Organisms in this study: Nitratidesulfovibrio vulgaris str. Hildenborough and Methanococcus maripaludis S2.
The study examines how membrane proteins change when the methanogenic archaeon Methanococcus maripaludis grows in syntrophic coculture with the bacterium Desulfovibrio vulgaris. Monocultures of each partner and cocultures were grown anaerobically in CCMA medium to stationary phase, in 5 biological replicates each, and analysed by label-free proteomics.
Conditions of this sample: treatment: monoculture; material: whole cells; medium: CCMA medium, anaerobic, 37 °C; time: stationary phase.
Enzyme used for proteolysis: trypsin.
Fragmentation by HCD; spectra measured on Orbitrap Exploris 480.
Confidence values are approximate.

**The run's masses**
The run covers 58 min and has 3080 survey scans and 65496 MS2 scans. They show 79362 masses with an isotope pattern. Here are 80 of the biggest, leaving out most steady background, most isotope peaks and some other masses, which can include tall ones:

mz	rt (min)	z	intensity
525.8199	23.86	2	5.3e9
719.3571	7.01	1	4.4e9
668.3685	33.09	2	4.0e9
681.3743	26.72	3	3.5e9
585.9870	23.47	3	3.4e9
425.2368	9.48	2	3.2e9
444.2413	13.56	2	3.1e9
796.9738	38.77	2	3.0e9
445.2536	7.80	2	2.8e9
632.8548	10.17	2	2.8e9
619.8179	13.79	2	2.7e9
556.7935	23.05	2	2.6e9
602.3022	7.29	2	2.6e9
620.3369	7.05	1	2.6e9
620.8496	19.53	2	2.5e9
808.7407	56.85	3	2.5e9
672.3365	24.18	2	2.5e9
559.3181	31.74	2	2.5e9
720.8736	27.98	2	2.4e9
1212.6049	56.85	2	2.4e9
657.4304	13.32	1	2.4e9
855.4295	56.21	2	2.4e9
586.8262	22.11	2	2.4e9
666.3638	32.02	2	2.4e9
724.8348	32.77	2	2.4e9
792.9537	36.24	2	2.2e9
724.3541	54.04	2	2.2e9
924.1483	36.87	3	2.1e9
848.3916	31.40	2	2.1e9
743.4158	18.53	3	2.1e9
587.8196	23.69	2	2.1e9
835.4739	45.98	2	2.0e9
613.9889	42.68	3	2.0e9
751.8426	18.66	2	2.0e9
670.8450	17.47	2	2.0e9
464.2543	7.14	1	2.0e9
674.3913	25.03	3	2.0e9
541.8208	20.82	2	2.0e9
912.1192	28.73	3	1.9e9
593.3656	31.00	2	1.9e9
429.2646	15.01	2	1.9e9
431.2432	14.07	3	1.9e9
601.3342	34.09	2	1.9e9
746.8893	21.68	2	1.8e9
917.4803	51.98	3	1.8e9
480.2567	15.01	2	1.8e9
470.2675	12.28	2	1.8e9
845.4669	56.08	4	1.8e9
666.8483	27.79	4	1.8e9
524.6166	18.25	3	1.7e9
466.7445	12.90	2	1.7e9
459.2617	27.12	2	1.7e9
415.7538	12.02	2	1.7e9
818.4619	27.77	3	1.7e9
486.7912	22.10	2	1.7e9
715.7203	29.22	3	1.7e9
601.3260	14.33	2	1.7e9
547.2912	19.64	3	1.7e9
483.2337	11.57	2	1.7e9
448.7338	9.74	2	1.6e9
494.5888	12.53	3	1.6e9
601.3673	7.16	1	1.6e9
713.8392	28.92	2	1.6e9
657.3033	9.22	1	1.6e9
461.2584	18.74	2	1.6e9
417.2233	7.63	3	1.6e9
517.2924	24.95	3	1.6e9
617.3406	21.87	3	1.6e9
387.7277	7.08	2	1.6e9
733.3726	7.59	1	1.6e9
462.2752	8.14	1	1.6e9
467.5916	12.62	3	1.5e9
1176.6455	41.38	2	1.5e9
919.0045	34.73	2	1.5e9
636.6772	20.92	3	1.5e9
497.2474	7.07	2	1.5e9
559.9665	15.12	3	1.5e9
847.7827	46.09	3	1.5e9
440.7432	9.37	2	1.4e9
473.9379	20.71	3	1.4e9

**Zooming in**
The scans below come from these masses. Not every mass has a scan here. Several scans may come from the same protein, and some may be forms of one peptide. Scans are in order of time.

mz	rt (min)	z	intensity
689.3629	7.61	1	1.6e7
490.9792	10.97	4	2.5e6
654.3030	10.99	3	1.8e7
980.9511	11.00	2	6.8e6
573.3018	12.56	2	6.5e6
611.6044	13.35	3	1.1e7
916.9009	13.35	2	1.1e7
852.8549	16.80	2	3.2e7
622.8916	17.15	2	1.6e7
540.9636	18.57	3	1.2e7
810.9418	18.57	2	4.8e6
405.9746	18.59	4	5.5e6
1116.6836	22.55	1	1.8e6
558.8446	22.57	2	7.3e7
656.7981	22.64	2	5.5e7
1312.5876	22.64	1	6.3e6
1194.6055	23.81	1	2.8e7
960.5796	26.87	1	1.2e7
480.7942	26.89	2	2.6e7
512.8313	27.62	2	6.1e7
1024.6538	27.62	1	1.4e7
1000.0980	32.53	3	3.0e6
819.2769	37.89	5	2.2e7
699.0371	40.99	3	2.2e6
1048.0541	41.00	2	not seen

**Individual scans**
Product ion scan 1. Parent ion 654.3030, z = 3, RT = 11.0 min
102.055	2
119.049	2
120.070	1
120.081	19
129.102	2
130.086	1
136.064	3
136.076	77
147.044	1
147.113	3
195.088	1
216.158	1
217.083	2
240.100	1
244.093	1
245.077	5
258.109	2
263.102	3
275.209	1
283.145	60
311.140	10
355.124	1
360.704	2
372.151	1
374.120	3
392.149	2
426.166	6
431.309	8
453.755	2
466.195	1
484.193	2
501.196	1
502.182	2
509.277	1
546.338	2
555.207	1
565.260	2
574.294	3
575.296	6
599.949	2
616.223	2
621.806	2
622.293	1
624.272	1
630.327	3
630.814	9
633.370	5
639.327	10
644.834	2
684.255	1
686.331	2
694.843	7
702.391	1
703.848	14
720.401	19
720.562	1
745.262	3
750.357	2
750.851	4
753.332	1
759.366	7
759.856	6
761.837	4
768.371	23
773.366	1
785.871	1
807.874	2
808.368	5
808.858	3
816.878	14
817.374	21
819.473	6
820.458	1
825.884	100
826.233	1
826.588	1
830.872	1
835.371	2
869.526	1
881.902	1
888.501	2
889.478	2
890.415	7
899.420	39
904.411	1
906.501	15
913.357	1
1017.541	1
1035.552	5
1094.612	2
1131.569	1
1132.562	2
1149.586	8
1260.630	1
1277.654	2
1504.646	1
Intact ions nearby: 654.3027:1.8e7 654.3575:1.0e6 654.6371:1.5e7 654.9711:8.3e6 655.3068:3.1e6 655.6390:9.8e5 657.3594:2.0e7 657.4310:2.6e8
Peptide matches:
  YFDEEQNESVSSDRKK (99%)
From: Carbamoyl phosphate synthase large chain (carB, Q6LYH8)
Peak annotations: 147.113 (y1), 275.209 (y2), 431.309 (y3), 216.158 (y3 2+), 546.338 (y4), 633.370 (y5), 720.401 (y6), 360.704 (y6 2+), 819.473 (y7), 906.501 (y8), 453.755 (y8 2+), 1035.552 (y9), 1149.586 (y10), 575.296 (y10 2+), 1277.654 (y11), 639.327 (y11 2+), 703.848 (y12 2+), 768.371 (y13 2+), 825.884 (y14 2+), 899.420 (y15 2+), 599.949 (y15 3+), 311.140 (b2), 426.166 (b3), 555.207 (b4), 684.255 (b5), 129.102 (y1-H2O), 130.086 (y1-NH3), 702.391 (y6-H2O), 888.501 (y8-H2O), 889.478 (y8-NH3), 1017.541 (y9-H2O), 1131.569 (y10-H2O), 1132.562 (y10-NH3), 1260.630 (y11-NH3), 630.327 (y11-H2O 2+), 630.814 (y11-NH3 2+), 694.843 (y12-H2O 2+), 759.366 (y13-H2O 2+), 759.856 (y13-NH3 2+), 816.878 (y14-H2O 2+), 817.374 (y14-NH3 2+), 890.415 (y15-H2O 2+), 283.145 (a2), 217.083 (ES internal), 240.100 (EQ-H2O internal), 244.093 (NE internal), 245.077 (DE internal), 258.109 (EQ internal), 263.102 (FD internal), 372.151 (EQN internal), 374.120 (DEE internal), 392.149 (FDE internal), 501.196 (EEQN internal), 502.182 (DEEQ internal), 102.055 (imm E), 120.081 (imm F), 136.076 (imm Y)

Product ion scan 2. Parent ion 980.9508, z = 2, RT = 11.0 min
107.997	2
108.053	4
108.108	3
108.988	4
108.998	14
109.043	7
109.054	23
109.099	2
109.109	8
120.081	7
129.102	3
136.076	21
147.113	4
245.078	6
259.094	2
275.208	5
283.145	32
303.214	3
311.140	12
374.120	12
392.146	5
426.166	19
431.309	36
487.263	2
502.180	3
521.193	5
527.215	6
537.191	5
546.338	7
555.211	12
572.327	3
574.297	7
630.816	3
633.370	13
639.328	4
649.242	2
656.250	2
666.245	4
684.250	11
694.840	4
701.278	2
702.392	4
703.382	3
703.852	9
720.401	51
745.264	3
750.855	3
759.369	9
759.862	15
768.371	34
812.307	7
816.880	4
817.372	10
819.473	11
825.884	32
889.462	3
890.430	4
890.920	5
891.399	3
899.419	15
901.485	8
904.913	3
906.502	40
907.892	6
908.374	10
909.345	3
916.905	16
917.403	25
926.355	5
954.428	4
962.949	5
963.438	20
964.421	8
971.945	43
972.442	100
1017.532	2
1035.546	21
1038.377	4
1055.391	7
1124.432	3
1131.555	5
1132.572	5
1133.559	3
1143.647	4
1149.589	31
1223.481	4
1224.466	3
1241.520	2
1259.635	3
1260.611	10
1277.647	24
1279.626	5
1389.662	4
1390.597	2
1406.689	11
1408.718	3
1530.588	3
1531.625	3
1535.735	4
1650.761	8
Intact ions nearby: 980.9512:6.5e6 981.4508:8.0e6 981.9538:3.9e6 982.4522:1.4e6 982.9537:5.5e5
Same neutral mass as scan 1, in a different charge state and at about the same time. Recurring here: scan 1's y9, y10, y11, y11 2+, y12 2+, y13 2+, y14 2+ and y15 2+.
Peptide matches:
  YFDEEQNESVSSDRKK (99%)
From: Carbamoyl phosphate synthase large chain (carB, Q6LYH8)
Peak annotations: 147.113 (y1), 275.208 (y2), 431.309 (y3), 546.338 (y4), 633.370 (y5), 720.401 (y6), 819.473 (y7), 906.502 (y8), 1035.546 (y9), 1149.589 (y10), 1277.647 (y11), 639.328 (y11 2+), 1406.689 (y12), 703.852 (y12 2+), 1535.735 (y13), 768.371 (y13 2+), 1650.761 (y14), 825.884 (y14 2+), 899.419 (y15 2+), 311.140 (b2), 426.166 (b3), 555.211 (b4), 684.250 (b5), 812.307 (b6), 926.355 (b7), 1055.391 (b8), 1530.588 (b13), 907.892 (b15 2+), 129.102 (y1-H2O), 702.392 (y6-H2O), 703.382 (y6-NH3), 1017.532 (y9-H2O), 1132.572 (y10-NH3), 1259.635 (y11-H2O), 1260.611 (y11-NH3), 630.816 (y11-NH3 2+), 1389.662 (y12-NH3), 694.840 (y12-H2O 2+), 759.369 (y13-H2O 2+), 759.862 (y13-NH3 2+), 816.880 (y14-H2O 2+), 817.372 (y14-NH3 2+), 666.245 (b5-H2O), 1038.377 (b8-NH3), 1223.481 (b10-H2O), 1224.466 (b10-NH3), 283.145 (a2), 527.215 (a4), 971.945 (p-H2O 2+), 972.442 (p-NH3 2+), 245.078 (DE internal), 259.094 (EE internal), 374.120 (DEE internal), 392.146 (FDE internal), 487.263 (SDRK internal), 502.180 (DEEQ internal), 521.193 (FDEE internal), 120.081 (imm F), 136.076 (imm Y)

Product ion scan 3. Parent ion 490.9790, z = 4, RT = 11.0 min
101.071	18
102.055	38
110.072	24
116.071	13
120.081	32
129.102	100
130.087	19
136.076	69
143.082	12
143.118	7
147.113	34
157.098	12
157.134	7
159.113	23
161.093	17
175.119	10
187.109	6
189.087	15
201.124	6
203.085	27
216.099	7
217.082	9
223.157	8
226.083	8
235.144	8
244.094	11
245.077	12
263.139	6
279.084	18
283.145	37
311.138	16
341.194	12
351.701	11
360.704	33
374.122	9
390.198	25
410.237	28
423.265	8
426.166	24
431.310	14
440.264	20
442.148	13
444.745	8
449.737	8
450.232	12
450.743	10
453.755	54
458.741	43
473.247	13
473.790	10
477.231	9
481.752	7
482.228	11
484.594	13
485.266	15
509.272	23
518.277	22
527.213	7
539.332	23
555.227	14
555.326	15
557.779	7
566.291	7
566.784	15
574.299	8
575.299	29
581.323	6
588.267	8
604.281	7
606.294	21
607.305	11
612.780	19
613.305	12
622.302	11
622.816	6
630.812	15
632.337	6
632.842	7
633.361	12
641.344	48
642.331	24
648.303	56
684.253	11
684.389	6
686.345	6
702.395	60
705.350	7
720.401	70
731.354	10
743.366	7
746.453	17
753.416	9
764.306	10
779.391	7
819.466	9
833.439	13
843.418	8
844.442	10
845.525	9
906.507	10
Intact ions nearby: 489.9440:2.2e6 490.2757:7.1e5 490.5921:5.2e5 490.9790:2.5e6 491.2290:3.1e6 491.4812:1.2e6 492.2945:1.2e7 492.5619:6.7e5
Same neutral mass as scan 2, at another charge and at about the same time. Shared peaks include that scan's b2, b3, b5, y1, y3, y6, y7 and y8.
Peptide matches:
  YFDEEQNESVSSDRKK (99%)
From: Carbamoyl phosphate synthase large chain (carB, Q6LYH8)
Peak annotations: 147.113 (y1), 431.310 (y3), 720.401 (y6), 360.704 (y6 2+), 819.466 (y7), 410.237 (y7 2+), 906.507 (y8), 453.755 (y8 2+), 518.277 (y9 2+), 575.299 (y10 2+), 311.138 (b2), 426.166 (b3), 684.253 (b5), 129.102 (y1-H2O), 130.087 (y1-NH3), 702.395 (y6-H2O), 351.701 (y6-H2O 2+), 444.745 (y8-H2O 2+), 509.272 (y9-H2O 2+), 566.291 (y10-H2O 2+), 566.784 (y10-NH3 2+), 630.812 (y11-NH3 2+), 283.145 (a2), 374.122 (DEE internal), 101.071 (imm Q), 102.055 (imm E), 120.081 (imm F), 136.076 (imm Y)

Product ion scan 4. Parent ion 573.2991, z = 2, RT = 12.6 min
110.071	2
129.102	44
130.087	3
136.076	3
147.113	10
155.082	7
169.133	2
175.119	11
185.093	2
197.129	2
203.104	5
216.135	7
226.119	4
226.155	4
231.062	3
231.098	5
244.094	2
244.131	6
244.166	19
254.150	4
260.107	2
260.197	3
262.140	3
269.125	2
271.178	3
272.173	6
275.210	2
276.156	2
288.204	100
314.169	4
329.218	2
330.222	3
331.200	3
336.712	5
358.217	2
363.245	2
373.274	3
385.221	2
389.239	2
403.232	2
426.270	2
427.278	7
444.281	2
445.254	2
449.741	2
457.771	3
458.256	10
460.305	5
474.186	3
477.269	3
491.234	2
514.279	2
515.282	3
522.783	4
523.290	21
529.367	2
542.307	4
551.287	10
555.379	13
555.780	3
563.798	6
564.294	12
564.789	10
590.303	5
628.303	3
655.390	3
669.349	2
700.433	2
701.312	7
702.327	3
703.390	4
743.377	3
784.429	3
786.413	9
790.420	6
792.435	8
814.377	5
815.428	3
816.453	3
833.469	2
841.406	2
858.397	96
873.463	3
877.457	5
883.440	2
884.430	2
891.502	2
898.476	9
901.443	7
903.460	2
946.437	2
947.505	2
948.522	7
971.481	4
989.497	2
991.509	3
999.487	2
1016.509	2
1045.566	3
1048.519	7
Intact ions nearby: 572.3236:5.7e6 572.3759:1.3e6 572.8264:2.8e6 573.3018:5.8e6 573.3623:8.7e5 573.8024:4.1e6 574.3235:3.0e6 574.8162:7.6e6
Peptide matches:
  TENEIRDLR (75%)
From: Carbamoyl phosphate synthase large chain (carB, Q6LYH8), if the peptide is right
Peak annotations: 175.119 (y1), 288.204 (y2), 403.232 (y3), 336.712 (y5 2+), 458.256 (y7 2+), 522.783 (y8 2+), 231.098 (b2), 474.186 (b4), 743.377 (b6), 858.397 (b7), 971.481 (b8), 271.178 (y2-NH3), 385.221 (y3-H2O), 542.307 (y4-NH3), 655.390 (y5-NH3), 784.429 (y6-NH3), 898.476 (y7-NH3), 449.741 (y7-NH3 2+), 203.104 (a2), 564.294 (p-H2O 2+), 564.789 (p-NH3 2+), 244.094 (EN internal)

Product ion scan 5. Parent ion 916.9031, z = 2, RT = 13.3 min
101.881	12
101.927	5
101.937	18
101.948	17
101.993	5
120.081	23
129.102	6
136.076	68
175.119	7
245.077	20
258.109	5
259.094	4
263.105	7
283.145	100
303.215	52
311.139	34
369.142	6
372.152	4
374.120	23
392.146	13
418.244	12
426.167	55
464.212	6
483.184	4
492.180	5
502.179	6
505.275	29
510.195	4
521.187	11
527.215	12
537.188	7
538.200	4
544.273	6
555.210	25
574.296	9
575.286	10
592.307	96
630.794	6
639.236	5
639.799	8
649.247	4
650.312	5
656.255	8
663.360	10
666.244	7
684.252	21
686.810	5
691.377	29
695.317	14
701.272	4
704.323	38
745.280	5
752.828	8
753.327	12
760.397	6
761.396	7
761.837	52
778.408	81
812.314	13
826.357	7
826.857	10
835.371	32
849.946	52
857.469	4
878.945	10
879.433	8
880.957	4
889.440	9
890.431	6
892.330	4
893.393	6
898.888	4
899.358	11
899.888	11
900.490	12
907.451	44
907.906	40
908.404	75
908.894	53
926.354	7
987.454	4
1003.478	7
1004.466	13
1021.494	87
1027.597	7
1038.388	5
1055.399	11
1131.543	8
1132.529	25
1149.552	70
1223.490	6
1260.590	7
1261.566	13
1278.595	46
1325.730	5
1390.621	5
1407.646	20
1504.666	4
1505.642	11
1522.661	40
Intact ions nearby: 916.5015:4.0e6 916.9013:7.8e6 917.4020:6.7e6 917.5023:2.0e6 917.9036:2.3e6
Relative to scan 3, this peptide measures about 128.10 Da lighter. The peaks in common include scan 3's b2, b3 and b5. Moved by the same mass: scan 3's y3 to 303.215 (y2 here), y6 to 592.307 (y5 here), y7 to 691.377 (y6 here), y8 to 778.408 (y7 here).
Peptide matches:
  YFDEEQNESVSSDRK (99%)
From: Carbamoyl phosphate synthase large chain (carB, Q6LYH8)
Peak annotations: 303.215 (y2), 418.244 (y3), 505.275 (y4), 592.307 (y5), 691.377 (y6), 778.408 (y7), 907.451 (y8), 1021.494 (y9), 1149.552 (y10), 1278.595 (y11), 639.799 (y11 2+), 1407.646 (y12), 704.323 (y12 2+), 1522.661 (y13), 761.837 (y13 2+), 835.371 (y14 2+), 311.139 (b2), 426.167 (b3), 555.210 (b4), 684.252 (b5), 812.314 (b6), 926.354 (b7), 1055.399 (b8), 129.102 (y1-H2O), 574.296 (y5-H2O), 760.397 (y7-H2O), 889.440 (y8-H2O), 890.431 (y8-NH3), 1003.478 (y9-H2O), 1004.466 (y9-NH3), 1131.543 (y10-H2O), 1132.529 (y10-NH3), 1260.590 (y11-H2O), 1261.566 (y11-NH3), 630.794 (y11-H2O 2+), 1390.621 (y12-NH3), 695.317 (y12-H2O 2+), 1504.666 (y13-H2O), 1505.642 (y13-NH3), 752.828 (y13-H2O 2+), 753.327 (y13-NH3 2+), 826.857 (y14-NH3 2+), 666.244 (b5-H2O), 1223.490 (b10-H2O), 283.145 (a2), 527.215 (a4), 656.255 (a5), 907.906 (p-H2O 2+), 245.077 (DE internal), 258.109 (EQ internal), 259.094 (EE internal), 263.105 (FD internal), 372.152 (EQN internal), 374.120 (DEE internal), 392.146 (FDE internal), 502.179 (DEEQ internal), 521.187 (FDEE internal), 120.081 (imm F), 136.076 (imm Y), 908.404 (p-H2O 2+ M+1)

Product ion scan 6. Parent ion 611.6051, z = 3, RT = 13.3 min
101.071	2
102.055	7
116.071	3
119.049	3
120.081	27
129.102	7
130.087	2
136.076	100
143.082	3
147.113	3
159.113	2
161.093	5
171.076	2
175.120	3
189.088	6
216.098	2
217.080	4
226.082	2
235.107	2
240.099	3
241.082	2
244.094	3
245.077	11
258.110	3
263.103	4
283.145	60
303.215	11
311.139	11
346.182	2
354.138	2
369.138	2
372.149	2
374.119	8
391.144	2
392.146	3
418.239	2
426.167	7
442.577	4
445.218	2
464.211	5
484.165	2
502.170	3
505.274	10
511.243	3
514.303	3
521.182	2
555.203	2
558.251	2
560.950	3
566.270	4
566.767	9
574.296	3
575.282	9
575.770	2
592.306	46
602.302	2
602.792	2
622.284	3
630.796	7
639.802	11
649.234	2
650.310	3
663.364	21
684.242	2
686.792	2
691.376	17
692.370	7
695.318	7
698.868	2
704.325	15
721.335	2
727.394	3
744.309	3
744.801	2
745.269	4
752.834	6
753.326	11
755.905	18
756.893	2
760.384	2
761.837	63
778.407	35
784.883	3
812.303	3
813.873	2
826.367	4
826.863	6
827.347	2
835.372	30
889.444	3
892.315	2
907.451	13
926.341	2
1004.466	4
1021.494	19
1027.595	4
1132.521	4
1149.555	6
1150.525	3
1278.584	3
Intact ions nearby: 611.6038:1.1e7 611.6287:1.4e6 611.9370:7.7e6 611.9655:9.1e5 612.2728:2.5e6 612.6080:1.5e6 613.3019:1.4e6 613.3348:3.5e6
Same neutral mass as scan 5, at another charge and at about the same time. The peaks in common include scan 5's y8, y9, y10, y11, y11 2+, y12 2+, y13 2+ and y14 2+.
Peptide matches:
  YFDEEQNESVSSDRK (99%)
From: Carbamoyl phosphate synthase large chain (carB, Q6LYH8)
Peak annotations: 147.113 (y1), 303.215 (y2), 418.239 (y3), 505.274 (y4), 592.306 (y5), 691.376 (y6), 778.407 (y7), 907.451 (y8), 1021.494 (y9), 1149.555 (y10), 575.282 (y10 2+), 1278.584 (y11), 639.802 (y11 2+), 704.325 (y12 2+), 761.837 (y13 2+), 835.372 (y14 2+), 311.139 (b2), 426.167 (b3), 812.303 (b6), 129.102 (y1-H2O), 130.087 (y1-NH3), 574.296 (y5-H2O), 889.444 (y8-H2O), 445.218 (y8-H2O 2+), 1004.466 (y9-NH3), 1132.521 (y10-NH3), 566.270 (y10-H2O 2+), 566.767 (y10-NH3 2+), 630.796 (y11-H2O 2+), 695.318 (y12-H2O 2+), 752.834 (y13-H2O 2+), 753.326 (y13-NH3 2+), 826.367 (y14-H2O 2+), 826.863 (y14-NH3 2+), 283.145 (a2), 189.088 (ES-CO internal), 216.098 (NE-CO internal), 217.080 (ES internal), 226.082 (NE-H2O internal), 235.107 (FD-CO internal), 240.099 (EQ-H2O internal), 244.094 (NE internal), 245.077 (DE internal), 258.110 (EQ internal), 263.103 (FD internal), 374.119 (DEE internal), 392.146 (FDE internal), 101.071 (imm Q), 102.055 (imm E), 120.081 (imm F), 136.076 (imm Y)

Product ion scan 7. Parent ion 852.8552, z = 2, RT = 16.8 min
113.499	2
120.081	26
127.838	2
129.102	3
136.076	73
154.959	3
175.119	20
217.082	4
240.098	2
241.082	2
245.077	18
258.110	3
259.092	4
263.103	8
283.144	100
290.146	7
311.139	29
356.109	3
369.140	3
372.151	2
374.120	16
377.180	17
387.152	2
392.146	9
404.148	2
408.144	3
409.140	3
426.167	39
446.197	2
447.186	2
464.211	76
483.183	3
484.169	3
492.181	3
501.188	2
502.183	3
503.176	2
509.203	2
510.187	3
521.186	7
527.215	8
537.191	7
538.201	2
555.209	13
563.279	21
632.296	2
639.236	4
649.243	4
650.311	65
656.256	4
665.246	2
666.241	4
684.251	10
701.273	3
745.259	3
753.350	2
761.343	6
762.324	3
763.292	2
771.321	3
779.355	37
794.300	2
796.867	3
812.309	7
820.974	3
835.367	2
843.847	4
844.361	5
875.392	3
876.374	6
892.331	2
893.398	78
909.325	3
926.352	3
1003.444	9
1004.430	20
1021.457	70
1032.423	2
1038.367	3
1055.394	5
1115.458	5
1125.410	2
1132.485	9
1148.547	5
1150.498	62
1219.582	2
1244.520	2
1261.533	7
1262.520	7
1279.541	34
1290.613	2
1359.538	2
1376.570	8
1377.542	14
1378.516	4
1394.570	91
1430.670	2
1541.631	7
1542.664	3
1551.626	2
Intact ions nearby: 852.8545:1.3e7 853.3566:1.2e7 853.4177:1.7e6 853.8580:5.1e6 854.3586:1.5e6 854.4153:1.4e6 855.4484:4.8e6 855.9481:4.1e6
Against scan 5, the neutral mass is about 128.10 Da lighter. The peaks in common include that scan's b2, b3, b4, b5, b6, b7 and b8. Shifted by that mass: that scan's y2 to 175.119 (y1 here), y3 to 290.146 (y2 here), y4 to 377.180 (y3 here), y5 to 464.211 (y4 here), y6 to 563.279 (y5 here).
Peptide matches:
  YFDEEQNESVSSDR (99%)
From: Carbamoyl phosphate synthase large chain (carB, Q6LYH8)
Peak annotations: 175.119 (y1), 290.146 (y2), 377.180 (y3), 464.211 (y4), 563.279 (y5), 650.311 (y6), 779.355 (y7), 893.398 (y8), 1021.457 (y9), 1150.498 (y10), 1279.541 (y11), 1394.570 (y12), 1541.631 (y13), 771.321 (y13 2+), 311.139 (b2), 426.167 (b3), 555.209 (b4), 684.251 (b5), 812.309 (b6), 926.352 (b7), 1055.394 (b8), 446.197 (y4-H2O), 447.186 (y4-NH3), 632.296 (y6-H2O), 761.343 (y7-H2O), 762.324 (y7-NH3), 875.392 (y8-H2O), 876.374 (y8-NH3), 1003.444 (y9-H2O), 1004.430 (y9-NH3), 1132.485 (y10-H2O), 1261.533 (y11-H2O), 1262.520 (y11-NH3), 1376.570 (y12-H2O), 1377.542 (y12-NH3), 666.241 (b5-H2O), 794.300 (b6-H2O), 909.325 (b7-NH3), 1038.367 (b8-NH3), 1125.410 (b9-NH3), 283.144 (a2), 527.215 (a4), 656.256 (a5), 843.847 (p-H2O 2+), 217.082 (ES internal), 240.098 (EQ-H2O internal), 241.082 (EE-H2O internal), 245.077 (DE internal), 258.110 (EQ internal), 259.092 (EE internal), 263.103 (FD internal), 356.109 (DEE-H2O internal), 369.140 (EEQ-H2O internal), 372.151 (EQN internal), 374.120 (DEE internal), 387.152 (EEQ internal), 392.146 (FDE internal), 502.183 (DEEQ internal), 521.186 (FDEE internal), 120.081 (imm F), 136.076 (imm Y)

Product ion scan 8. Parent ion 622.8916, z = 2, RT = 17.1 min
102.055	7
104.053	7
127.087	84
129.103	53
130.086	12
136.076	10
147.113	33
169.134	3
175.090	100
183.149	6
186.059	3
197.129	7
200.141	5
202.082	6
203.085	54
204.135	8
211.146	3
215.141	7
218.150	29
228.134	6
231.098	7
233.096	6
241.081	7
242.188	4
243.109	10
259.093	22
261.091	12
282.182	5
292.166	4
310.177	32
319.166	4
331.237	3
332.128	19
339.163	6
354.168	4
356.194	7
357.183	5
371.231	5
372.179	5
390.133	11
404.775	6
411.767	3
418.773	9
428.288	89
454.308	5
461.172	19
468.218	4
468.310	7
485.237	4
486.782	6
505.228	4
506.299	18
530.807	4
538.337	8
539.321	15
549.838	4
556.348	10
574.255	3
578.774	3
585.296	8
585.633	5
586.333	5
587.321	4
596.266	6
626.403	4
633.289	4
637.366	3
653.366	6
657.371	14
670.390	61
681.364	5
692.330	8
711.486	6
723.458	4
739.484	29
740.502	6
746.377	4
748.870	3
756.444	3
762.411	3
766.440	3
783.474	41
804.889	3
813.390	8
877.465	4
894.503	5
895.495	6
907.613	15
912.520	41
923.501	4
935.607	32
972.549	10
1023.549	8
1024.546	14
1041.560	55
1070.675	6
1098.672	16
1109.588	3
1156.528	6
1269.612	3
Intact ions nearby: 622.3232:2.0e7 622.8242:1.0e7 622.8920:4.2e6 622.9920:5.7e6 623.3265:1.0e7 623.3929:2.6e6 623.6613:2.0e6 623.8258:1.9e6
Peptide matches:
  KRLEVIPVYK (60%)
From: Carbamoyl phosphate synthase large chain (carB, Q6LYH8), if the peptide is right
Peak annotations: 147.113 (y1), 310.177 (y2), 506.299 (y4), 626.403 (b5), 739.484 (b6), 418.773 (b7 2+), 935.607 (b8), 468.310 (b8 2+), 1098.672 (b9), 549.838 (b9 2+), 129.103 (y1-H2O), 130.086 (y1-NH3), 292.166 (y2-H2O), 711.486 (a6), 907.613 (a8), 1070.675 (a9), 102.055 (imm E), 136.076 (imm Y)
Probable second peptide in the scan: AMEEINQPIAK (2+), giving 203.085 (b2), 218.150 (y2), 331.237 (y3), 332.128 (b3), 428.288 (y4), 461.172 (b4), 556.348 (y5), 574.255 (b5), 670.390 (y6), 783.474 (y7), 912.520 (y8), 1041.560 (y9)

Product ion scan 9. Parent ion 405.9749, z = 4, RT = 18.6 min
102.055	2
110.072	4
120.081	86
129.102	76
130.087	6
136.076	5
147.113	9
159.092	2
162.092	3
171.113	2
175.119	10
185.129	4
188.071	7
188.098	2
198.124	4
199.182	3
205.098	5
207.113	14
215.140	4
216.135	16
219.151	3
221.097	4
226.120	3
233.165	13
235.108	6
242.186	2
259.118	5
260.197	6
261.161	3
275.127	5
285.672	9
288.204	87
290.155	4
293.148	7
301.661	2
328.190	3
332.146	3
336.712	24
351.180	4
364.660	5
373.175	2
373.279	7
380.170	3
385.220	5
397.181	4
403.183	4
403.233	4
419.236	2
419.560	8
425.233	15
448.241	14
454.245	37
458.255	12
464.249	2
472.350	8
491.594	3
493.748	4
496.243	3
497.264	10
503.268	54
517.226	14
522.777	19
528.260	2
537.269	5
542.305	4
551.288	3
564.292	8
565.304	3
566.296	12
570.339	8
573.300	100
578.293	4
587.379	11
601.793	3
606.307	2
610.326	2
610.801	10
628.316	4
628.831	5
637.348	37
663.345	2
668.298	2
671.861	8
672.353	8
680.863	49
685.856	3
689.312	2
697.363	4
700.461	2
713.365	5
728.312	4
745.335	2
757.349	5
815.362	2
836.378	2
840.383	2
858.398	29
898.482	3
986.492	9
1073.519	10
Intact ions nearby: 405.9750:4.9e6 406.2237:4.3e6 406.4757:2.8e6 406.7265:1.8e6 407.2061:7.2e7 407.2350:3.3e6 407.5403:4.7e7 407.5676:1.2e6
Peptide matches:
  IFSKTENEIRDLR (99%)
From: Carbamoyl phosphate synthase large chain (carB, Q6LYH8)
Peak annotations: 175.119 (y1), 288.204 (y2), 403.233 (y3), 336.712 (y5 2+), 458.255 (y7 2+), 522.777 (y8 2+), 573.300 (y9 2+), 637.348 (y10 2+), 425.233 (y10 3+), 680.863 (y11 2+), 454.245 (y11 3+), 503.268 (y12 3+), 261.161 (b2), 385.220 (y3-H2O), 542.305 (y4-NH3), 898.482 (y7-NH3), 564.292 (y9-H2O 2+), 628.831 (y10-NH3 2+), 671.861 (y11-H2O 2+), 672.353 (y11-NH3 2+), 233.165 (a2), 198.124 (SK-H2O internal), 207.113 (FS-CO internal), 216.135 (SK internal), 235.108 (FS internal), 464.249 (FSKT internal), 102.055 (imm E), 120.081 (imm F)

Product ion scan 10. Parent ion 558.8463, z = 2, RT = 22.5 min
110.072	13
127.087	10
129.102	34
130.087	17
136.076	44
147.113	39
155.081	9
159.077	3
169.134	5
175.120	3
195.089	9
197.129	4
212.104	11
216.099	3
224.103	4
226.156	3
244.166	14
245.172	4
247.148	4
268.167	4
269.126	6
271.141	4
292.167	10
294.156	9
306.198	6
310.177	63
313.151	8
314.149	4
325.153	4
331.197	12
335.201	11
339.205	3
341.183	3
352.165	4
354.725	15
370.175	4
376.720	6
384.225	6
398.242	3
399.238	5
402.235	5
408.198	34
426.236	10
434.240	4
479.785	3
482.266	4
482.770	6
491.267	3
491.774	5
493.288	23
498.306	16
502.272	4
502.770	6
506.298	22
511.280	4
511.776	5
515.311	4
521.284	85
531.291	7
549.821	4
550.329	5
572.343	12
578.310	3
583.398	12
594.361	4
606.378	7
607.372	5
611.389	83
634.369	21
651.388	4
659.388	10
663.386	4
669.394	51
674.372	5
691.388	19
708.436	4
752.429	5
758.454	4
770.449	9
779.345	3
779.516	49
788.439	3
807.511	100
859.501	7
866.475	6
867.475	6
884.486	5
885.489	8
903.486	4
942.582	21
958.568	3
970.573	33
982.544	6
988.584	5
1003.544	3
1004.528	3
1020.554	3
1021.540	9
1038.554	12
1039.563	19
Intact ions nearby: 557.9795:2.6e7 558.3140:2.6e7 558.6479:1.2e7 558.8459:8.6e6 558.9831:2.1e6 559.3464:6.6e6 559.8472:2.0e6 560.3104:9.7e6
Peptide matches:
  RLEVIPVYK (99%)
From: Carbamoyl phosphate synthase large chain (carB, Q6LYH8)
Peak annotations: 147.113 (y1), 310.177 (y2), 506.298 (y4), 399.238 (b3), 498.306 (b4), 611.389 (b5), 306.198 (b5 2+), 708.436 (b6), 354.725 (b6 2+), 807.511 (b7), 970.573 (b8), 129.102 (y1-H2O), 130.087 (y1-NH3), 292.167 (y2-H2O), 594.361 (b5-NH3), 583.398 (a5), 779.516 (a7), 942.582 (a8), 550.329 (p-NH3 2+), 136.076 (imm Y)
Probable second peptide in the scan: HGVNIIGPNTPGLASPK (3+), giving 195.089 (b2), 244.166 (y2), 294.156 (b3), 331.197 (y3), 402.235 (y4), 408.198 (b4), 521.284 (b5), 572.343 (y6), 634.369 (b6), 669.394 (y7), 691.388 (b7), 788.439 (b8), 884.486 (y9), 1038.554 (y11)

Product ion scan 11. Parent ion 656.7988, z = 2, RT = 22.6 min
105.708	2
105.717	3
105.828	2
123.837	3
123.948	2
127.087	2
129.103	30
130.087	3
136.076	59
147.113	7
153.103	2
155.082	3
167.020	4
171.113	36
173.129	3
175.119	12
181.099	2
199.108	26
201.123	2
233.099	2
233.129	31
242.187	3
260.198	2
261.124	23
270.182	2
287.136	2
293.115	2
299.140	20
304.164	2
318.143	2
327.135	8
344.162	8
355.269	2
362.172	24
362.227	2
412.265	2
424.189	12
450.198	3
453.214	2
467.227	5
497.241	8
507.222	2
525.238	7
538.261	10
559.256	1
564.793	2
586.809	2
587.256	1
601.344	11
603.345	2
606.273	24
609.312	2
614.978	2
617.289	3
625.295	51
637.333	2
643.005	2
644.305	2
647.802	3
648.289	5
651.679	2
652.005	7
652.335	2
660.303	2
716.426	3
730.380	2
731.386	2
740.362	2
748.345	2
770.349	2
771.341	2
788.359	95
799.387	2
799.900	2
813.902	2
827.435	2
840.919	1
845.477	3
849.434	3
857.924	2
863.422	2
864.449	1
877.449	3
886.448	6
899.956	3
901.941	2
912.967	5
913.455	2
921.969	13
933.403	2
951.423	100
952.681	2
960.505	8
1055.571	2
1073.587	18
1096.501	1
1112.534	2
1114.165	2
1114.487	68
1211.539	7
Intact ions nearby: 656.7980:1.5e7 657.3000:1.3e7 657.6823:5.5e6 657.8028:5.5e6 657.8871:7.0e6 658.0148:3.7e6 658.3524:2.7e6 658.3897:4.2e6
Peptide matches:
  TPYYYSAYER (99%)
From: Carbamoyl phosphate synthase large chain (carB, Q6LYH8)
Peak annotations: 175.119 (y1), 304.164 (y2), 467.227 (y3), 538.261 (y4), 625.295 (y5), 788.359 (y6), 951.423 (y7), 1114.487 (y8), 1211.539 (y9), 606.273 (y9 2+), 199.108 (b2), 362.172 (b3), 525.238 (b4), 287.136 (y2-NH3), 450.198 (y3-NH3), 770.349 (y6-H2O), 181.099 (b2-H2O), 344.162 (b3-H2O), 507.222 (b4-H2O), 171.113 (a2), 497.241 (a4), 648.289 (p-NH3 2+), 233.129 (PY-CO internal), 261.124 (PY internal), 293.115 (YE internal), 299.140 (YY-CO internal), 327.135 (YY internal), 424.189 (PYY internal), 136.076 (imm Y)

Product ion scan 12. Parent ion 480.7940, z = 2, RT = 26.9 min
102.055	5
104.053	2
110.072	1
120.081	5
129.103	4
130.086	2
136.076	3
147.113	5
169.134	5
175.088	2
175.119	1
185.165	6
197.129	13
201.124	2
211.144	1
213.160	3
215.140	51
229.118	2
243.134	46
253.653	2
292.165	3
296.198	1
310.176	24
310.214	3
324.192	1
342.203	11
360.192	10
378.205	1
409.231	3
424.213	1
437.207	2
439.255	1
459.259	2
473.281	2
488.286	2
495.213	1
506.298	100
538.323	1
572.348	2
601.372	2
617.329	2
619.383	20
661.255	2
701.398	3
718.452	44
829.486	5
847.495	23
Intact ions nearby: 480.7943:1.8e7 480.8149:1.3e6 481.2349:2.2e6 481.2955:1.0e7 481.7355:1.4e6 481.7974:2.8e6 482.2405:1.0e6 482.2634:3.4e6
Compared with scan 10, the neutral mass is about 156.10 Da lighter. Recurring here: scan 10's y1, y2 and y4. Shifted by that mass: that scan's b3 to 243.134 (b2 here), b4 to 342.203 (b3 here).
Peptide matches:
  LEVIPVYK (99%)
From: Carbamoyl phosphate synthase large chain (carB, Q6LYH8)
Peak annotations: 147.113 (y1), 310.176 (y2), 506.298 (y4), 253.653 (y4 2+), 619.383 (y5), 718.452 (y6), 847.495 (y7), 243.134 (b2), 342.203 (b3), 129.103 (y1-H2O), 130.086 (y1-NH3), 292.165 (y2-H2O), 488.286 (y4-H2O), 829.486 (y7-H2O), 324.192 (b3-H2O), 215.140 (a2), 169.134 (PV-CO internal), 185.165 (VI-CO internal), 197.129 (PV internal), 201.124 (EV-CO internal), 211.144 (IP internal), 213.160 (VI internal), 229.118 (EV internal), 310.214 (VIP internal), 360.192 (PVY internal), 439.255 (EVIP internal), 473.281 (IPVY internal), 102.055 (imm E), 136.076 (imm Y)

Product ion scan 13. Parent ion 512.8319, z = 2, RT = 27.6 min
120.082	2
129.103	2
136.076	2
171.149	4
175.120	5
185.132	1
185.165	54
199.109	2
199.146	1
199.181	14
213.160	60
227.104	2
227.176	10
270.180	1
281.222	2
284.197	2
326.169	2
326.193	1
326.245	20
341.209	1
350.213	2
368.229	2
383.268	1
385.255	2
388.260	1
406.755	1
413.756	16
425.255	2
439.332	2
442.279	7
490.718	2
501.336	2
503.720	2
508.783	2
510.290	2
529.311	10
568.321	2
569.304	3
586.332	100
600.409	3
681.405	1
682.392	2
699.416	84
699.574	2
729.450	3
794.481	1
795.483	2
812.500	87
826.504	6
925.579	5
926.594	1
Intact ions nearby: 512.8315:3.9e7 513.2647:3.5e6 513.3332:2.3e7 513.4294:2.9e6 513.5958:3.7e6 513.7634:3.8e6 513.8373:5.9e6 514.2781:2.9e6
Peptide matches:
  VIILGSGPIR (99%)
From: Carbamoyl phosphate synthase large chain (carB, Q6LYH8)
Peak annotations: 175.120 (y1), 385.255 (y3), 442.279 (y4), 529.311 (y5), 586.332 (y6), 699.416 (y7), 350.213 (y7 2+), 812.500 (y8), 406.755 (y8 2+), 925.579 (y9), 213.160 (b2), 326.245 (b3), 439.332 (b4), 368.229 (y3-NH3), 425.255 (y4-NH3), 568.321 (y6-H2O), 569.304 (y6-NH3), 681.405 (y7-H2O), 682.392 (y7-NH3), 341.209 (y7-H2O 2+), 185.165 (a2), 199.181 (II-CO internal), 227.176 (II internal), 284.197 (ILG internal)

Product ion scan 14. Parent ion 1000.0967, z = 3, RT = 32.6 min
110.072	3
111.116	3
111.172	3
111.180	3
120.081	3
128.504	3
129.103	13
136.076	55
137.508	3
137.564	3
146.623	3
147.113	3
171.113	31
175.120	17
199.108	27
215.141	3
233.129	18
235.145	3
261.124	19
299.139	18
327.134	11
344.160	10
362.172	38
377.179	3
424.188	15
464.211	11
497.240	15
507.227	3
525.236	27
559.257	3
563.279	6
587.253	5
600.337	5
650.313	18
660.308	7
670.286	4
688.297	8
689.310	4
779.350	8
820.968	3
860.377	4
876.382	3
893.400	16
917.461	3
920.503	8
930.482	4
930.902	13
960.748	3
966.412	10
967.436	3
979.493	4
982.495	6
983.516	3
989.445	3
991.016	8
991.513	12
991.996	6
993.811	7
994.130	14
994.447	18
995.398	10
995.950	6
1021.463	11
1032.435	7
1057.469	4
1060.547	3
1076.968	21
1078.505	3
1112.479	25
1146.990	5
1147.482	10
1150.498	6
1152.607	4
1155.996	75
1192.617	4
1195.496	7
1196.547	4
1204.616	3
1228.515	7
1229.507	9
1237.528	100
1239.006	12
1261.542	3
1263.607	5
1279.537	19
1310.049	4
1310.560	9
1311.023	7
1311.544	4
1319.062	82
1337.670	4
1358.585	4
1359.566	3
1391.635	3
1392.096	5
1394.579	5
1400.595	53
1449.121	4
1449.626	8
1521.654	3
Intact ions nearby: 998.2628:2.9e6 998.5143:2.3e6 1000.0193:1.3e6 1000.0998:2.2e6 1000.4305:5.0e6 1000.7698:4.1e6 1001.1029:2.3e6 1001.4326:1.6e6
Compared with scan 7, the neutral mass is about 1293.57 Da heavier. Recurring here: scan 7's y5, y6, y7, y8, y9, y10, y11 and y12.
Peptide matches:
  TPYYYSAYERYFDEEQNESVSSDR (99%)
From: Carbamoyl phosphate synthase large chain (carB, Q6LYH8)
Peak annotations: 175.120 (y1), 377.179 (y3), 464.211 (y4), 563.279 (y5), 650.313 (y6), 779.350 (y7), 893.400 (y8), 1021.463 (y9), 1150.498 (y10), 1279.537 (y11), 1394.579 (y12), 930.902 (y15 2+), 1076.968 (y17 2+), 1112.479 (y18 2+), 1155.996 (y19 2+), 1237.528 (y20 2+), 1319.062 (y21 2+), 1400.595 (y22 2+), 1449.121 (y23 2+), 966.412 (y23 3+), 199.108 (b2), 362.172 (b3), 525.236 (b4), 688.297 (b5), 860.377 (b13 2+), 1311.544 (b21 2+), 876.382 (y8-NH3), 1261.542 (y11-H2O), 1146.990 (y19-H2O 2+), 1147.482 (y19-NH3 2+), 1228.515 (y20-H2O 2+), 1310.049 (y21-H2O 2+), 1310.560 (y21-NH3 2+), 1392.096 (y22-NH3 2+), 344.160 (b3-H2O), 507.227 (b4-H2O), 670.286 (b5-H2O), 171.113 (a2), 497.240 (a4), 660.308 (a5), 233.129 (PY-CO internal), 261.124 (PY internal), 299.139 (YY-CO internal), 327.134 (YY internal), 424.188 (PYY internal), 587.253 (PYYY internal), 120.081 (imm F), 136.076 (imm Y), 1449.626 (y23 2+ M+1)

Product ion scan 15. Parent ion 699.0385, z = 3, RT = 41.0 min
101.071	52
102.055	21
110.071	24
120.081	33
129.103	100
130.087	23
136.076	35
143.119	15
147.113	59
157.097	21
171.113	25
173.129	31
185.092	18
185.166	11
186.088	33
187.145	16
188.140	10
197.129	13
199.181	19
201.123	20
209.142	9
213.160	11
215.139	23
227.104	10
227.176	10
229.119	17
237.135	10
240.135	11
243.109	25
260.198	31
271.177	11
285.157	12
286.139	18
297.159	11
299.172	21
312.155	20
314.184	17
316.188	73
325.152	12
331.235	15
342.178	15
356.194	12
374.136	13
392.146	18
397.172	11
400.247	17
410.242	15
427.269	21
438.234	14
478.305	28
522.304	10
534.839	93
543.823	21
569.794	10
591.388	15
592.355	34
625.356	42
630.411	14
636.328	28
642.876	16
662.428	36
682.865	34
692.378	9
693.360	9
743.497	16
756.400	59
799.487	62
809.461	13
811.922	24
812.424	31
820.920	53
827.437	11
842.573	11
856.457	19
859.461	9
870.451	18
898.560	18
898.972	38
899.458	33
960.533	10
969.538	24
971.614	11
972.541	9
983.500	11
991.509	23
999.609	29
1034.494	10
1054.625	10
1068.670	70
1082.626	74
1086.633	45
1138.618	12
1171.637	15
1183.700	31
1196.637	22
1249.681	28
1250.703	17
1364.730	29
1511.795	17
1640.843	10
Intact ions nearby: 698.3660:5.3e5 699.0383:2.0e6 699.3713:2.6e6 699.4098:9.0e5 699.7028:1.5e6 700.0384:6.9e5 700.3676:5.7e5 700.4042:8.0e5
Peptide matches:
  IGQGVEFDYSTVHAIFALK (99%)
From: Carbamoyl phosphate synthase large chain (carB, Q6LYH8)
Peak annotations: 147.113 (y1), 260.198 (y2), 331.235 (y3), 478.305 (y4), 591.388 (y5), 662.428 (y6), 799.487 (y7), 400.247 (y7 2+), 898.560 (y8), 999.609 (y9), 1086.633 (y10), 543.823 (y10 2+), 625.356 (y11 2+), 1364.730 (y12), 682.865 (y12 2+), 1511.795 (y13), 756.400 (y13 2+), 1640.843 (y14), 820.920 (y14 2+), 870.451 (y15 2+), 898.972 (y16 2+), 991.509 (y18 2+), 171.113 (b2), 299.172 (b3), 356.194 (b4), 129.103 (y1-H2O), 130.087 (y1-NH3), 811.922 (y14-H2O 2+), 438.234 (b5-NH3), 143.119 (a2), 271.177 (a3), 693.360 (p-NH3 3+), 157.097 (GV internal), 173.129 (TV-CO internal), 186.088 (GQ internal), 201.123 (TV internal), 209.142 (VH-CO internal), 229.119 (VE internal), 237.135 (VH internal), 243.109 (GQG internal), 285.157 (QGV internal), 286.139 (GVE internal), 342.178 (GQGV internal), 374.136 (EFD-H2O internal), 392.146 (EFD internal), 101.071 (imm Q), 102.055 (imm E), 110.071 (imm H), 120.081 (imm F), 136.076 (imm Y), 812.424 (y14-H2O 2+ M+1)

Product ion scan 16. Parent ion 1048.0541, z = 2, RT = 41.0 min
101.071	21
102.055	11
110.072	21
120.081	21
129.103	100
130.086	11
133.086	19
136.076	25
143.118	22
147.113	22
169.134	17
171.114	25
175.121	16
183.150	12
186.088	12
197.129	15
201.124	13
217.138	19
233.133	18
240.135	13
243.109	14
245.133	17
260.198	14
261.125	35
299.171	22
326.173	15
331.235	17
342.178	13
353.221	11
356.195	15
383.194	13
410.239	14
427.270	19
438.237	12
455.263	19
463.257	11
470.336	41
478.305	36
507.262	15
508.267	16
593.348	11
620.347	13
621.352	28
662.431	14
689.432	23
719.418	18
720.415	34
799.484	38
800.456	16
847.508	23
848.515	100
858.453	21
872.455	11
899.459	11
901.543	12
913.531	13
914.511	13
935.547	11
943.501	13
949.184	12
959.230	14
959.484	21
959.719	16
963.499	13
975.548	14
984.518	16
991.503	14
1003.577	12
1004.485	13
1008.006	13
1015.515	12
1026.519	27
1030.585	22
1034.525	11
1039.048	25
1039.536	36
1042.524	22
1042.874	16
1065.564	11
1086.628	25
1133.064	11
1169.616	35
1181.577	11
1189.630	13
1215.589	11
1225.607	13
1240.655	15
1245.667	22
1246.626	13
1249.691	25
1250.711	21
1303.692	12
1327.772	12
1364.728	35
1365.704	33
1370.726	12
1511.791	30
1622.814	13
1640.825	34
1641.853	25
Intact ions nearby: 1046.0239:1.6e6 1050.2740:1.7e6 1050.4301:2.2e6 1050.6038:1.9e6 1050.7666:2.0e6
Same neutral mass as scan 15, at another charge and at about the same time. Shared peaks include that scan's y4, y6, y7, y10, y12, y13, y14 and y18 2+.
Peptide matches:
  IGQGVEFDYSTVHAIFALK (99%)
From: Carbamoyl phosphate synthase large chain (carB, Q6LYH8)
Peak annotations: 147.113 (y1), 260.198 (y2), 331.235 (y3), 478.305 (y4), 662.431 (y6), 799.484 (y7), 1086.628 (y10), 1249.691 (y11), 1364.728 (y12), 1511.791 (y13), 1640.825 (y14), 991.503 (y18 2+), 171.114 (b2), 299.171 (b3), 356.195 (b4), 455.263 (b5), 129.103 (y1-H2O), 130.086 (y1-NH3), 1622.814 (y14-H2O), 438.237 (b5-NH3), 143.118 (a2), 427.270 (a5), 1039.048 (p-H2O 2+), 1039.536 (p-NH3 2+), 243.109 (GQG internal), 342.178 (GQGV internal), 101.071 (imm Q), 102.055 (imm E), 110.072 (imm H), 120.081 (imm F), 136.076 (imm Y)

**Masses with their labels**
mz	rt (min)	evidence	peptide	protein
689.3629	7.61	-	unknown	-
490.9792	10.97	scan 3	YFDEEQNESVSSDRKK	carB
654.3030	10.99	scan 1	YFDEEQNESVSSDRKK	carB
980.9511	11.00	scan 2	YFDEEQNESVSSDRKK	carB
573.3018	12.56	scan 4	TENEIRDLR (uncertain)	carB, if the peptide is right
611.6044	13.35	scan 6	YFDEEQNESVSSDRK	carB
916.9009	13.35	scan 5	YFDEEQNESVSSDRK	carB
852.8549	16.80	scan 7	YFDEEQNESVSSDR	carB
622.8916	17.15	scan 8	KRLEVIPVYK (uncertain)	carB, if the peptide is right
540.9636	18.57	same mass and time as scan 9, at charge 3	IFSKTENEIRDLR	carB
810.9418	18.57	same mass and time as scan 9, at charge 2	IFSKTENEIRDLR	carB
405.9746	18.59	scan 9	IFSKTENEIRDLR	carB
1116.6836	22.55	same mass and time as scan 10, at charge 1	RLEVIPVYK	carB
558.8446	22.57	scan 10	RLEVIPVYK	carB
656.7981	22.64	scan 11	TPYYYSAYER	carB
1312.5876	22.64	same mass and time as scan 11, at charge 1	TPYYYSAYER	carB
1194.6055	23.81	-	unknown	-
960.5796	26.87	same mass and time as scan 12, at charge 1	LEVIPVYK	carB
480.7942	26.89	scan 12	LEVIPVYK	carB
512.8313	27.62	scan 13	VIILGSGPIR	carB
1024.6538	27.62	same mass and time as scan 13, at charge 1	VIILGSGPIR	carB
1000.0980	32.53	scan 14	TPYYYSAYERYFDEEQNESVSSDR	carB
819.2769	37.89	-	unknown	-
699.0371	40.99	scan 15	IGQGVEFDYSTVHAIFALK	carB
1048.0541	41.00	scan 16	IGQGVEFDYSTVHAIFALK	carB

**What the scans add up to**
- Scans 1, 2, 3, 5, 6, 7, 9, 10, 11, 12, 13, 14, 15 and 16: 10 peptides of Carbamoyl phosphate synthase large chain (carB, Q6LYH8). These scans cover residues 505-517, 519-527 and 540-594 of its 1081 residues. Scans 4 and 8 may belong here too.